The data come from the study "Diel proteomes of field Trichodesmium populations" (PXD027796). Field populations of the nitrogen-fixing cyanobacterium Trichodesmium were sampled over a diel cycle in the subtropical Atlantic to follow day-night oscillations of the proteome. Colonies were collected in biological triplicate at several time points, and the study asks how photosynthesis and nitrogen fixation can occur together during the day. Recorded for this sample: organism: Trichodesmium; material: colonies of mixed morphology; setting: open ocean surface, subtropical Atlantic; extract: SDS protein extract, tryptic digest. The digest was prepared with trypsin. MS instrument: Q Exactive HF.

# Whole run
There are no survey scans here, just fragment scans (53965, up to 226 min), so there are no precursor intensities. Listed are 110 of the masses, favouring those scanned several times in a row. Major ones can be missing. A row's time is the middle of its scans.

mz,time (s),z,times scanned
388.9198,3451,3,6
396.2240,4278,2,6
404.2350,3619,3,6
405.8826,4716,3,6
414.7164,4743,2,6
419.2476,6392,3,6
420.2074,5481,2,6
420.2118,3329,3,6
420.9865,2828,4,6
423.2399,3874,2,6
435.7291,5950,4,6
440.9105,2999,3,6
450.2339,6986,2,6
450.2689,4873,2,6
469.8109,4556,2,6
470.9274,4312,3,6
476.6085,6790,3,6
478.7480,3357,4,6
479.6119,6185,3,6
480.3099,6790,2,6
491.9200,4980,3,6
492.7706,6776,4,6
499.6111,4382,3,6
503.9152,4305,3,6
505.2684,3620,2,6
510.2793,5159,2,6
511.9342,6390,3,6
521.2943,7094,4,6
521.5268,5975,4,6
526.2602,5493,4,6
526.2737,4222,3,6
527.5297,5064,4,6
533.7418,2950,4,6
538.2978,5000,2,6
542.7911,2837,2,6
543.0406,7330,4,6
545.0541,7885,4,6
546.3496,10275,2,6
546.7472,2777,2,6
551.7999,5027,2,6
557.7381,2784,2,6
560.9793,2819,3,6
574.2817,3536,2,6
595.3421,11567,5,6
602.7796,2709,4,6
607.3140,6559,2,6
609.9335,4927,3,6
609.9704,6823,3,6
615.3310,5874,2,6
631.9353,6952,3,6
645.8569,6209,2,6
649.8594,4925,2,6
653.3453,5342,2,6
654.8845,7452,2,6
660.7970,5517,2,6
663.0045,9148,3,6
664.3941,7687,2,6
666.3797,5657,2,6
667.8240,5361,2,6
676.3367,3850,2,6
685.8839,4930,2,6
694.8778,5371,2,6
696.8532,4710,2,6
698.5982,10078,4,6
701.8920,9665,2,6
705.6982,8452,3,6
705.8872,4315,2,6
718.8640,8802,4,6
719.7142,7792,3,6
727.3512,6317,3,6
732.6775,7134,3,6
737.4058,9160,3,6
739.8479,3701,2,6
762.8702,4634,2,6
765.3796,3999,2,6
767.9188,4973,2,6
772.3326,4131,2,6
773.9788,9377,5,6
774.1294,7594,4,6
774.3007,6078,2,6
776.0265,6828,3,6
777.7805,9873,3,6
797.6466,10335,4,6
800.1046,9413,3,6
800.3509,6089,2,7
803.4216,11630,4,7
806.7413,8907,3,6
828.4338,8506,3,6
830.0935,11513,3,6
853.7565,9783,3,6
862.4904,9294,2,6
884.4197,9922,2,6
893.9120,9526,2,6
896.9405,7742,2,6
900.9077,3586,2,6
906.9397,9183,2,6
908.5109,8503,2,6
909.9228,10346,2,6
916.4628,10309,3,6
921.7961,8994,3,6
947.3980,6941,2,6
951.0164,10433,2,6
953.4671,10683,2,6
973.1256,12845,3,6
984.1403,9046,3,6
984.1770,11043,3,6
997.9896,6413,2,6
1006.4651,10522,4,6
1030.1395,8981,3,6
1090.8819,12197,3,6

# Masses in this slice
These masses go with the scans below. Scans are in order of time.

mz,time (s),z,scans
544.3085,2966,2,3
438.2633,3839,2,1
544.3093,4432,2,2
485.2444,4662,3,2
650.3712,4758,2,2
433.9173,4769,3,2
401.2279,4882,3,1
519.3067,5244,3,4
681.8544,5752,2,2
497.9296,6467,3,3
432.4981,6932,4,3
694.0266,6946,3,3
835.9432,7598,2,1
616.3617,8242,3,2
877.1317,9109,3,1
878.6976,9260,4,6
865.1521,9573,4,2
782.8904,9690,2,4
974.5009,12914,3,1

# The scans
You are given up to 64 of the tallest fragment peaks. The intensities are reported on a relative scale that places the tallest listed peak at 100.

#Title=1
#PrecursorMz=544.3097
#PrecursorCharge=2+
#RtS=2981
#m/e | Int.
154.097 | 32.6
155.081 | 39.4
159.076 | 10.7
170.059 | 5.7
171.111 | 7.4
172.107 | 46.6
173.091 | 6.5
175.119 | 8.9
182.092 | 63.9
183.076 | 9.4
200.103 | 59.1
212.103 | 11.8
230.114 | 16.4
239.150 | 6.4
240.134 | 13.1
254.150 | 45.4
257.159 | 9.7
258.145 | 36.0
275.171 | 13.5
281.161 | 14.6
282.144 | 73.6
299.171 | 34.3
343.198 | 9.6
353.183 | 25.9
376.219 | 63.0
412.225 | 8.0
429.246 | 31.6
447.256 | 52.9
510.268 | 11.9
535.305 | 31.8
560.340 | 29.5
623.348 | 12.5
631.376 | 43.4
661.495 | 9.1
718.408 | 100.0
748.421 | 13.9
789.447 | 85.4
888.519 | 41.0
First choice: QAVASAIATQK
Posterior probability: 99%
Ions assigned:
AT-H2O internal: 155.081
AS internal: 159.076
AV internal: 171.111
a2+: 172.107
AT internal: 173.091
b2-H2O+: 182.092
b2-NH3+: 183.076
b2+: 200.103
TQ-H2O internal: 212.103
TQ internal: 230.114
y2-H2O+: 257.159
y2-NH3+: 258.145
y2+: 275.171
b3-H2O+: 281.161
b3-NH3+: 282.144
b3+: 299.171
ASAI internal: 343.198
b4-NH3+: 353.183
y3+: 376.219
y4-H2O+: 429.246
y4+: 447.256
b6-H2O+: 510.268
prec-H2O++: 535.305
y5+: 560.340
b7-H2O+: 623.348
y6+: 631.376
y7+: 718.408
y8+: 789.447
y9+: 888.519

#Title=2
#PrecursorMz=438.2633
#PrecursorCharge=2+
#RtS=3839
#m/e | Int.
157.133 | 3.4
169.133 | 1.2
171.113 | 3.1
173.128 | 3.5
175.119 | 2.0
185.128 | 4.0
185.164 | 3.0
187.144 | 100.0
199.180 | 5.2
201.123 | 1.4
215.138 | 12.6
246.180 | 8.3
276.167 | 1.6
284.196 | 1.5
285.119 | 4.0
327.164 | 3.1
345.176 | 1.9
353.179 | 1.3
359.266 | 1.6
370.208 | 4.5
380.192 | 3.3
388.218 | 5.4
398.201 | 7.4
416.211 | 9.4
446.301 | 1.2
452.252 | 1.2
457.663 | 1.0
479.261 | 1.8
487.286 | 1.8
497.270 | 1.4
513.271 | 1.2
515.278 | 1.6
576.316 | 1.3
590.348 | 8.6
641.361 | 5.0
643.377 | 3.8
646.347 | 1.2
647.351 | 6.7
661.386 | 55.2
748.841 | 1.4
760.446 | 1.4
First choice: TIAGSSLVK
Posterior probability: 80%
Close rivals: another sequence or form (confidence 20%)
Ions assigned:
IA-CO internal: 157.133
SL-CO internal: 173.128
IA internal: 185.128
a2+: 187.144
SL internal: 201.123
b2+: 215.138
y2+: 246.180
GSSL internal: 345.176
y3+: 359.266
y6+: 590.348
y7-H2O+: 643.377
y7+: 661.386

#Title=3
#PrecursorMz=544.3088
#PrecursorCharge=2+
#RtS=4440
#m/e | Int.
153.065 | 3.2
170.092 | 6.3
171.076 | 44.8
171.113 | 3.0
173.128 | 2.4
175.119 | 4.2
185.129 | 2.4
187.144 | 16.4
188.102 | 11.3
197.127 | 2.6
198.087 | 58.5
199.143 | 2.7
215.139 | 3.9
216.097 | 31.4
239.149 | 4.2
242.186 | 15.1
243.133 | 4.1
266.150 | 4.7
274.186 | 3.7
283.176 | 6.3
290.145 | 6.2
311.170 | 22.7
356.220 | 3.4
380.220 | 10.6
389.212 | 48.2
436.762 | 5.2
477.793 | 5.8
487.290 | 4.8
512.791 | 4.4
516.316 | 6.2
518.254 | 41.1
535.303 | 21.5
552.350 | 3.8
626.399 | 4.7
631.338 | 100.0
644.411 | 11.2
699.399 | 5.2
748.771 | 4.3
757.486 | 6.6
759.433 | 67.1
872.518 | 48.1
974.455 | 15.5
First choice: no reliable match

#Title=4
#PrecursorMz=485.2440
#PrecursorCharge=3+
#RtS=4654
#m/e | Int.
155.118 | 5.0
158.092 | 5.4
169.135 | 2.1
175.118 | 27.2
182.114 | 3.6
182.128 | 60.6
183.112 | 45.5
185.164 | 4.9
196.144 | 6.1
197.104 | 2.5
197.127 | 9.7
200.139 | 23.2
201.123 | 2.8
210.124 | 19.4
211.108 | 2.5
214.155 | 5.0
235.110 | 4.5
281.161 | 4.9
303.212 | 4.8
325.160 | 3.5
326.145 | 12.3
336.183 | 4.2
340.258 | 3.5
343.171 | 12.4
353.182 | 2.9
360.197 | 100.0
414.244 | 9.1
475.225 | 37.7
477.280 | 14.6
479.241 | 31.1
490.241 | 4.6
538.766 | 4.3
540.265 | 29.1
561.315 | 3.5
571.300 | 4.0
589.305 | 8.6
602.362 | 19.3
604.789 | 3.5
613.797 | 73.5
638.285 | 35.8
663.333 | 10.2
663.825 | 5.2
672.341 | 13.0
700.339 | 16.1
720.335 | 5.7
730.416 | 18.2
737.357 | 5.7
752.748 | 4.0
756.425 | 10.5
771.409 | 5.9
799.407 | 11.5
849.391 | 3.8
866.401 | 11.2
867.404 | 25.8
First choice: unidentified

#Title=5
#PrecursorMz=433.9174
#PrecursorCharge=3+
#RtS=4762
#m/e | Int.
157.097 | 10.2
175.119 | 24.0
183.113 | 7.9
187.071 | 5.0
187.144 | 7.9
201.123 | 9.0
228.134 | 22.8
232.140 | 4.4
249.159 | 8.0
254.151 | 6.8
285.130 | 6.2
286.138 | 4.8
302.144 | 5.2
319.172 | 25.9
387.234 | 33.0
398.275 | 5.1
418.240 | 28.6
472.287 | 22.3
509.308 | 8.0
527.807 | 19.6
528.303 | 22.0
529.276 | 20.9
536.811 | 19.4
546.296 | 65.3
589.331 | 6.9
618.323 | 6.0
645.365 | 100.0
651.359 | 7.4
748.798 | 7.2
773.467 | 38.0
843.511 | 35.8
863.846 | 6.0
First choice: AGVEGIKVQVSGR
Posterior probability: 99%
Ions assigned:
GV internal: 157.097
y1+: 175.119
EG internal: 187.071
b3+: 228.134
y2+: 232.140
GVE internal: 286.138
y3-NH3+: 302.144
y3+: 319.172
y7++: 387.234
GIKV internal: 398.275
y4+: 418.240
y9++: 472.287
y10-H2O++: 527.807
y5-NH3+: 529.276
y10++: 536.811
y5+: 546.296
y6+: 645.365
y7+: 773.467

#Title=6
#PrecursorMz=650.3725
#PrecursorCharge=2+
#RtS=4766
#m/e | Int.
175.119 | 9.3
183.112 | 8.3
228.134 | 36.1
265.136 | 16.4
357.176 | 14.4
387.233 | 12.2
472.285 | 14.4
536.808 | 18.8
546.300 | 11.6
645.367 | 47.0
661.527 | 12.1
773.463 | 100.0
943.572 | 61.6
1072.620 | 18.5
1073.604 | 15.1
Same neutral mass as scan 5, at another charge and at about the same time. Shared peaks include scan 5's b3+, y1+, y5+, y6+, y7+, y7++, y9++ and y10++.
First choice: AGVEGIKVQVSGR
Posterior probability: 99%
Ions assigned:
y1+: 175.119
b3+: 228.134
b4+: 357.176
y7++: 387.233
y9++: 472.285
y10++: 536.808
y5+: 546.300
y6+: 645.367
y7+: 773.463
y9+: 943.572
y10+: 1072.620

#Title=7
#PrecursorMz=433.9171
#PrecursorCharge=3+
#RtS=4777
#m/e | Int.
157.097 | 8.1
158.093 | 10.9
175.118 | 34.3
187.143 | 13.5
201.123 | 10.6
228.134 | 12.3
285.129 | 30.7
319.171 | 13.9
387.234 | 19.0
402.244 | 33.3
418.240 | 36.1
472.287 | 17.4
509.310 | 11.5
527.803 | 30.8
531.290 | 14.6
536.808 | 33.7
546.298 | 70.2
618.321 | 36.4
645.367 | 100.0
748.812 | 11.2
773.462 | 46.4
Same precursor as scan 5 and at about the same time. Recurring here: that scan's y3+, y4+, y5+, y6+, y7+, y7++, y9++ and y10++.
First choice: AGVEGIKVQVSGR
Posterior probability: 99%
Ions assigned:
GV internal: 157.097
y1-NH3+: 158.093
y1+: 175.118
b3+: 228.134
y3+: 319.171
y7++: 387.234
y4+: 418.240
y9++: 472.287
y10-H2O++: 527.803
y10++: 536.808
y5+: 546.298
y6+: 645.367
y7+: 773.462

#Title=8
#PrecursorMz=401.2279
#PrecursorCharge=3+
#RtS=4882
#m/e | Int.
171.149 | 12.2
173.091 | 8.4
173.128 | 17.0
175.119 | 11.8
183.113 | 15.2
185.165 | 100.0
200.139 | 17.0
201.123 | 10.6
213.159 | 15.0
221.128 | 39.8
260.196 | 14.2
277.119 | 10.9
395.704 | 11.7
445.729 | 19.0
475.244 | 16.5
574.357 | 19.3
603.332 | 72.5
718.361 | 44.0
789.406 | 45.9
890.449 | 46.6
First choice: LVVTADGGWRK
Posterior probability: 99%
Ions assigned:
TA internal: 173.091
VT-CO internal: 173.128
VT-H2O internal: 183.113
a2+: 185.165
VT internal: 201.123
b2+: 213.159
y8++: 445.729
y5+: 603.332
y6+: 718.361
y7+: 789.406
y8+: 890.449

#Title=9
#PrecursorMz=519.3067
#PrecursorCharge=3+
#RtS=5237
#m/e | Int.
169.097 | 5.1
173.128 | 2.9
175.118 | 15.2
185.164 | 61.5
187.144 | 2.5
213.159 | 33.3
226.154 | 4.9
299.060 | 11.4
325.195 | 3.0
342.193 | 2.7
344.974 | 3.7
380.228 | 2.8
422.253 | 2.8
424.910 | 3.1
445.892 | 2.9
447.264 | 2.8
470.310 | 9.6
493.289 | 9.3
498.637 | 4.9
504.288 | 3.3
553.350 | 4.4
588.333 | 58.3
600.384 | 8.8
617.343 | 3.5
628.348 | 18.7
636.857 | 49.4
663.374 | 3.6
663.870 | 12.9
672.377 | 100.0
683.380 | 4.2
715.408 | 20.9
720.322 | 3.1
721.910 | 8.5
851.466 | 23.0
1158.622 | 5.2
First choice: LVAPPARPAPPSLNR
Posterior probability: 99%
Ions assigned:
AP internal: 169.097
y1+: 175.118
a2+: 185.164
b2+: 213.159
PAR internal: 325.195
y6++: 342.193
y12+++: 424.910
y9++: 504.288
y11++: 588.333
y12-NH3++: 628.348
y12++: 636.857
y13-H2O++: 663.374
y13-NH3++: 663.870
y13++: 672.377
y6+: 683.380
y14++: 721.910
y8+: 851.466
y11-NH3+: 1158.622

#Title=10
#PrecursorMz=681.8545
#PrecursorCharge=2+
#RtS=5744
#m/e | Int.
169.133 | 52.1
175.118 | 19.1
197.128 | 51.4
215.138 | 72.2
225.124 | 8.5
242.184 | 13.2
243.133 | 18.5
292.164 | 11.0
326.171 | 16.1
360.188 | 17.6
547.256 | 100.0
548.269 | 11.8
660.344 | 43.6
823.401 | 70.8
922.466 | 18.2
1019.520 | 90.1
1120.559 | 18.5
First choice: EITPVYIGGNGSR
Posterior probability: 99%
Ions assigned:
PV-CO internal: 169.133
y1+: 175.118
PV internal: 197.128
a2+: 215.138
b2-H2O+: 225.124
b2+: 243.133
b3-H2O+: 326.171
PVY internal: 360.188
y6+: 547.256
y7+: 660.344
y8+: 823.401
y9+: 922.466
y10+: 1019.520
y11+: 1120.559

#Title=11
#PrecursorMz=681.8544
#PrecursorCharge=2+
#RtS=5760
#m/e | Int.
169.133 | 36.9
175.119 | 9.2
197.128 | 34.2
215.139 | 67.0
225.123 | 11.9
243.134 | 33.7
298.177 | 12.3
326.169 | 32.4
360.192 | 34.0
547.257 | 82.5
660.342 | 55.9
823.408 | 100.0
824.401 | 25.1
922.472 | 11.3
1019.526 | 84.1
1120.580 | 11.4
Same precursor as scan 10 and at about the same time. Shared peaks include scan 10's b2+, y1+, y6+, y7+, y8+, y9+, y10+ and y11+.
First choice: EITPVYIGGNGSR
Posterior probability: 99%
Ions assigned:
PV-CO internal: 169.133
y1+: 175.119
PV internal: 197.128
a2+: 215.139
b2-H2O+: 225.123
b2+: 243.134
TPV internal: 298.177
b3-H2O+: 326.169
PVY internal: 360.192
y6+: 547.257
y7+: 660.342
y8+: 823.408
y9+: 922.472
y10+: 1019.526
y11+: 1120.580

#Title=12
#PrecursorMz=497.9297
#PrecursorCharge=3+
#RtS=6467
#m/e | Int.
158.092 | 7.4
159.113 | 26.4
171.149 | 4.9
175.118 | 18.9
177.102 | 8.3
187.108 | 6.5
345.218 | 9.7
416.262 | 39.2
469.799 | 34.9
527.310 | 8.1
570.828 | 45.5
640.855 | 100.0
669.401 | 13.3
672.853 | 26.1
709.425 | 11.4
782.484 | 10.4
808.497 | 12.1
First choice: FGM(ox)SDRLGPVALGR
Posterior probability: 99%
Ions assigned:
y1-NH3+: 158.092
y1+: 175.118
a2+: 177.102
y3+: 345.218
y4+: 416.262
y9++: 469.799
y10++: 527.310
y11++: 570.828
y13-CH4SO++: 640.855
y7+: 669.401
y13++: 672.853
y8+: 782.484

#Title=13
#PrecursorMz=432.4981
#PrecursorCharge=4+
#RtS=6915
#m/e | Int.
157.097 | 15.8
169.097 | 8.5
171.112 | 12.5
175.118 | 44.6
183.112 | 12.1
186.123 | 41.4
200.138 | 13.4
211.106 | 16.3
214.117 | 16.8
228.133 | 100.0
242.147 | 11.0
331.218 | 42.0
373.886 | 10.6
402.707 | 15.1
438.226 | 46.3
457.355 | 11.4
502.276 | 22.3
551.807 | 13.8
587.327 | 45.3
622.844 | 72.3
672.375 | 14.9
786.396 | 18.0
First choice: GVLNVAAVKAPGFGDRR
Posterior probability: 99%
Ions assigned:
b2+: 157.097
AP internal: 169.097
VA internal: 171.112
y1+: 175.118
NV-CO internal: 186.123
KA internal: 200.138
NV internal: 214.117
LN internal: 228.133
VAA internal: 242.147
y2+: 331.218
y7++: 402.707
y8++: 438.226
y9++: 502.276
y10++: 551.807
y11++: 587.327
y12++: 622.844
y13++: 672.375
y7-H2O+: 786.396

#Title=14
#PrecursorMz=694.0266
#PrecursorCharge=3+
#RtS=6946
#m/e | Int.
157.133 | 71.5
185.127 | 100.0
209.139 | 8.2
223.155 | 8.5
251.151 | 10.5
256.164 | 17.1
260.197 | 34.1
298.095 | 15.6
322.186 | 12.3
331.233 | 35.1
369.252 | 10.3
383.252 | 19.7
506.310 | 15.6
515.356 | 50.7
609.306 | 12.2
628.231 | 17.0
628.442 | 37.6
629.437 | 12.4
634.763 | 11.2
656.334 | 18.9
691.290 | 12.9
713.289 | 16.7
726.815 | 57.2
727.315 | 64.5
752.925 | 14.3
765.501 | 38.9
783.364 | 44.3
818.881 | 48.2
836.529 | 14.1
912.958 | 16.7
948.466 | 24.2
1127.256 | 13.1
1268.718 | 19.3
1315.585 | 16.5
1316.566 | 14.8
First choice: LAAC(cam)C(cam)HVTTETAHLAIALK
Posterior probability: 99%
Ions assigned:
a2+: 157.133
b2+: 185.127
HL-CO internal: 223.155
HL internal: 251.151
b3+: 256.164
y2+: 260.197
C(cam)H internal: 298.095
AHL internal: 322.186
y3+: 331.233
LAIA internal: 369.252
y7++: 383.252
y5+: 515.356
y6+: 628.442
y18+++: 656.334
b6+: 713.289
b13++: 726.815
b13++ isotope: 727.315
y14++: 752.925
y7+: 765.501
b14++: 783.364
b15++: 818.881
y8+: 836.529
y16++: 912.958
y17++: 948.466
y12+: 1268.718
b12+: 1315.585

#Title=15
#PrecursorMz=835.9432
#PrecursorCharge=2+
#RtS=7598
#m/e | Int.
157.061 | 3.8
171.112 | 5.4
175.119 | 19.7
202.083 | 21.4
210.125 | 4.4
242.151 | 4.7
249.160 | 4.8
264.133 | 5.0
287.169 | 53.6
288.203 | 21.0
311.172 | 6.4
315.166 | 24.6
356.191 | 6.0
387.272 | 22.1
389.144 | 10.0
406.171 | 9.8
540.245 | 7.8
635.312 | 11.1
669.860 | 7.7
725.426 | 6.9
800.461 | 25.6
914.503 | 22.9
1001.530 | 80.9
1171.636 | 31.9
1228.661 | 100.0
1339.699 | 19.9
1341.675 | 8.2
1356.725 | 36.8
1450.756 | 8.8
First choice: SGGIQGGISNGENIVLR
Posterior probability: 99%
Ions assigned:
GI internal: 171.112
y1+: 175.119
b3+: 202.083
IQ internal: 242.151
a4+: 287.169
y2+: 288.203
b4+: 315.166
GGIQ internal: 356.191
y3+: 387.272
b7-NH3+: 540.245
y13-H2O++: 669.860
y6-H2O+: 725.426
y7+: 800.461
y8+: 914.503
y9+: 1001.530
y11+: 1171.636
y12+: 1228.661
y13-NH3+: 1339.699
y13+: 1356.725

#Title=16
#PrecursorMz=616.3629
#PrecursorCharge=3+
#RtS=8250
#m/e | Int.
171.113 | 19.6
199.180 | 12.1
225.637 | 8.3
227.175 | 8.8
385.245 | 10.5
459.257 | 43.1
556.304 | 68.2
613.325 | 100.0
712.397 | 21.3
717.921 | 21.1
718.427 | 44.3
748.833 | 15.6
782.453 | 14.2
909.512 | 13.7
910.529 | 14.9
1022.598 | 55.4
First choice: LGLEPSRGVLLVGPPGTGK
Posterior probability: 99%
Ions assigned:
b2+: 171.113
LL-CO internal: 199.180
LL internal: 227.175
y5+: 459.257
y6+: 556.304
y7+: 613.325
y8+: 712.397
y15++: 717.921
y16++: 782.453
b9+: 909.512
b10+: 1022.598

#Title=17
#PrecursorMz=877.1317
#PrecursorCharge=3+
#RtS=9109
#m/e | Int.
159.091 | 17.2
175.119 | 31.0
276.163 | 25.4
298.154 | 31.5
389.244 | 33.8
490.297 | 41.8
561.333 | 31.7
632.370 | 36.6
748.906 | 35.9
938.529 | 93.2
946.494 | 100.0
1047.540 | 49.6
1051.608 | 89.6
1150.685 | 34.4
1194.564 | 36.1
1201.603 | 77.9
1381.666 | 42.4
First choice: AAVKPQETLLVVDAM(ox)TGQEAATLTR
Posterior probability: 99%
Ions assigned:
y1+: 175.119
y2+: 276.163
y3+: 389.244
y4+: 490.297
y5+: 561.333
y6+: 632.370
b9+: 938.529
y9+: 946.494
y10+: 1047.540
b10+: 1051.608
b11+: 1150.685
y11+: 1194.564

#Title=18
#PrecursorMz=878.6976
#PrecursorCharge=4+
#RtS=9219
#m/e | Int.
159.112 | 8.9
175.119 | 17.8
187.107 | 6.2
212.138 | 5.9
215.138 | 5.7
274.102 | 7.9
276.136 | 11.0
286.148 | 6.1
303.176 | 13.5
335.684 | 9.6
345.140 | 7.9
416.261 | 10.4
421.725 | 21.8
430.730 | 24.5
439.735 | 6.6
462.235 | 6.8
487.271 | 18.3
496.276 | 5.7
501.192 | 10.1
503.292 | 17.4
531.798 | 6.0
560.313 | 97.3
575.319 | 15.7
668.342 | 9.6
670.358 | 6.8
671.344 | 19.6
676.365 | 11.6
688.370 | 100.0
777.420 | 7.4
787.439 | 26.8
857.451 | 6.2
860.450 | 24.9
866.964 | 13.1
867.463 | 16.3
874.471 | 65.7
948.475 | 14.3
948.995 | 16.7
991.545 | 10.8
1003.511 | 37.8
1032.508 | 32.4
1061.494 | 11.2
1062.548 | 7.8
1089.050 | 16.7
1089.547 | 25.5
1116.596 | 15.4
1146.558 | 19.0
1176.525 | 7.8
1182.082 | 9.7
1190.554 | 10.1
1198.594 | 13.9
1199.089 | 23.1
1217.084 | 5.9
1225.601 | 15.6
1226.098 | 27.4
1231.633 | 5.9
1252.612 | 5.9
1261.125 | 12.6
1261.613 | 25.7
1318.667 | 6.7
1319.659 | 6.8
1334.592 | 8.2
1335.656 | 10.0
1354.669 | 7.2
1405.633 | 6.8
First choice: (cam)-MKSVLTTTIASADLGGRYPSSSDLESVQGSLQR
Posterior probability: 20%
Close rivals: MK(cam)SVLTTTIASADLGGRYPSSSDLESVQGSLQR (confidence 10%); another sequence or form (confidence 70%)
Localization is not certain.
Ions assigned, taking the likeliest candidate:
SV-CO internal: 159.112
y1+: 175.119
SV internal: 187.107
LT internal: 215.138
SAD internal: 274.102
y2-NH3+: 286.148
y2+: 303.176
y6-H2O++: 335.684
ASAD internal: 345.140
y3+: 416.261
y4+: 503.292
y5+: 560.313
y6-H2O+: 670.358
y6-NH3+: 671.344
y6+: 688.370
y7+: 787.439
y8-NH3+: 857.451
y8+: 874.471
y9+: 1003.511
b21-NH3++: 1089.050
b21-NH3++ isotope: 1089.547
y10+: 1116.596
b23++: 1198.594
b23++ isotope: 1199.089
y11+: 1231.633
b25++: 1319.659

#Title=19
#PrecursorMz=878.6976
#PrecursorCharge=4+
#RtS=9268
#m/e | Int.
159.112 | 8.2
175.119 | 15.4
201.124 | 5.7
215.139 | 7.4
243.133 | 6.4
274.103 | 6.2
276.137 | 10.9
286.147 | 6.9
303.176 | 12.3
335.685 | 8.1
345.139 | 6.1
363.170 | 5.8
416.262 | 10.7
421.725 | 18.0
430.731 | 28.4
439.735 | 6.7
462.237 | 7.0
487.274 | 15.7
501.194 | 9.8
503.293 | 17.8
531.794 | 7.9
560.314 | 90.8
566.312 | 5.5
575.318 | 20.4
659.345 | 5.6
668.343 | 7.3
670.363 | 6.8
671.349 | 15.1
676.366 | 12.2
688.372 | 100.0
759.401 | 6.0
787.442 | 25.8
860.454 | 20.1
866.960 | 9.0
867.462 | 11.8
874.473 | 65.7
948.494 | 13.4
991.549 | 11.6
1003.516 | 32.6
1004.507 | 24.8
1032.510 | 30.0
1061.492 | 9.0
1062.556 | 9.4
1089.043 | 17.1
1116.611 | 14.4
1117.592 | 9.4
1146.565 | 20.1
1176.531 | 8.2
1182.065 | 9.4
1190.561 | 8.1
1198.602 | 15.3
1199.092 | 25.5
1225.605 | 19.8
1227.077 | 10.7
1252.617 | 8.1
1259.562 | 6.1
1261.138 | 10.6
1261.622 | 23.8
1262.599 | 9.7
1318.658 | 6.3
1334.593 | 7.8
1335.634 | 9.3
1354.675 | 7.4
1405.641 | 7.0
First choice: (cam)-MKSVLTTTIASADLGGRYPSSSDLESVQGSLQR
Posterior probability: 25%
Close rivals: MK(cam)SVLTTTIASADLGGRYPSSSDLESVQGSLQR (confidence 5%); another sequence or form (confidence 70%)
Localization is not certain.
Ions assigned, taking the likeliest candidate:
y1+: 175.119
SL internal: 201.124
LT internal: 215.139
b4-H2O++: 243.133
SAD internal: 274.103
y2+: 303.176
y6-H2O++: 335.685
ASAD internal: 345.139
y3+: 416.262
y4+: 503.293
y5+: 560.314
y6-H2O+: 670.363
y6-NH3+: 671.349
y6+: 688.372
y7+: 787.442
y8+: 874.473
y9+: 1003.516
b21-NH3++: 1089.043
y12+: 1318.658

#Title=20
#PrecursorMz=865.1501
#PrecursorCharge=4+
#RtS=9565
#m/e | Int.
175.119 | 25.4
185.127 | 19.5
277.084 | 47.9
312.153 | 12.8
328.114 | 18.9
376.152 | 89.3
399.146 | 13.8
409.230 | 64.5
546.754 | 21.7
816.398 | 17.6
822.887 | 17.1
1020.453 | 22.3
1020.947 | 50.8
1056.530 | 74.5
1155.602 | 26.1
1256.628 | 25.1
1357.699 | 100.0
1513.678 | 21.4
First choice: no reliable match

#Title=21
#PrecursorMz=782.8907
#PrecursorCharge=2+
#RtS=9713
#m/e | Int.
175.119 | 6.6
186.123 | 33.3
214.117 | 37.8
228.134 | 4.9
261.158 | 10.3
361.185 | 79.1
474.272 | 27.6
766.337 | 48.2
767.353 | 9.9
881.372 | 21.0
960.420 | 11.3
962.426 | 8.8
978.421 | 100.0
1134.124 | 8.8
First choice: NVFLLPDGNGEFSR
Posterior probability: 99%
Ions assigned:
y1+: 175.119
a2+: 186.123
b2+: 214.117
FL internal: 261.158
b3+: 361.185
b4+: 474.272
y7+: 766.337
y8+: 881.372
y9-H2O+: 960.420
y9+: 978.421

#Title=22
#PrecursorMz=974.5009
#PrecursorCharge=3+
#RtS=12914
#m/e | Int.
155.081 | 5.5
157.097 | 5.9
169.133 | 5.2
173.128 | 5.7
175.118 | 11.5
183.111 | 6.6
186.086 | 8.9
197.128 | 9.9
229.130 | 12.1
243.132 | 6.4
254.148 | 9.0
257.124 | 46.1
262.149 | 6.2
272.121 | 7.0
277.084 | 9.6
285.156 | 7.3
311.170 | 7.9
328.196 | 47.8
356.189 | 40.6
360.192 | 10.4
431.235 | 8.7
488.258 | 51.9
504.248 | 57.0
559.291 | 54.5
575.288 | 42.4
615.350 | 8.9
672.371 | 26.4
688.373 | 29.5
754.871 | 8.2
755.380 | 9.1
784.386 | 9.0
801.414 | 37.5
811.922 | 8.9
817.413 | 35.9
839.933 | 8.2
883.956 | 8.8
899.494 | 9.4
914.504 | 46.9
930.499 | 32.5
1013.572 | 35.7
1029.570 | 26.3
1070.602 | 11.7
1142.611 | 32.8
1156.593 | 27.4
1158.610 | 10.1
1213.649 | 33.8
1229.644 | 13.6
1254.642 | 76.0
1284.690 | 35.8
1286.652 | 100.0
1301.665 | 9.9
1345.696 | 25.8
First choice: VGAGAPVYMAAVMEYLAAEILELAGNAAR
Posterior probability: 90%
Ions assigned:
b2+: 157.097
y1+: 175.118
GAG internal: 186.086
y2-NH3+: 229.130
NAA internal: 257.124
AAE internal: 272.121
b4+: 285.156
a5+: 328.196
b5+: 356.189
PVY internal: 360.192
y4+: 431.235
y5+: 488.258
y6+: 559.291
y7+: 672.371
y8-NH3+: 784.386
y8+: 801.414
y9+: 914.504

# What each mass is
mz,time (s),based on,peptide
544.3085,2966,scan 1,QAVASAIATQK
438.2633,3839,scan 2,TIAGSSLVK (uncertain)
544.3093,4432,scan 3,no label
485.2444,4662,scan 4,no label
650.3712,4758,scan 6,AGVEGIKVQVSGR
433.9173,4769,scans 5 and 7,AGVEGIKVQVSGR
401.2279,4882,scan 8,LVVTADGGWRK
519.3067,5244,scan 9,LVAPPARPAPPSLNR
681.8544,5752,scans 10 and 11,EITPVYIGGNGSR
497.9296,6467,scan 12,FGM(ox)SDRLGPVALGR
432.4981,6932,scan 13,GVLNVAAVKAPGFGDRR
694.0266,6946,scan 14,LAAC(cam)C(cam)HVTTETAHLAIALK
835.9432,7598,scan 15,SGGIQGGISNGENIVLR
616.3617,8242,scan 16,LGLEPSRGVLLVGPPGTGK
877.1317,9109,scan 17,AAVKPQETLLVVDAM(ox)TGQEAATLTR
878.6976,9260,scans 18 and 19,(cam)-MKSVLTTTIASADLGGRYPSSSDLESVQGSLQR (only a guess)
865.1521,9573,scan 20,no label
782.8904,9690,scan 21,NVFLLPDGNGEFSR
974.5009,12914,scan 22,VGAGAPVYMAAVMEYLAAEILELAGNAAR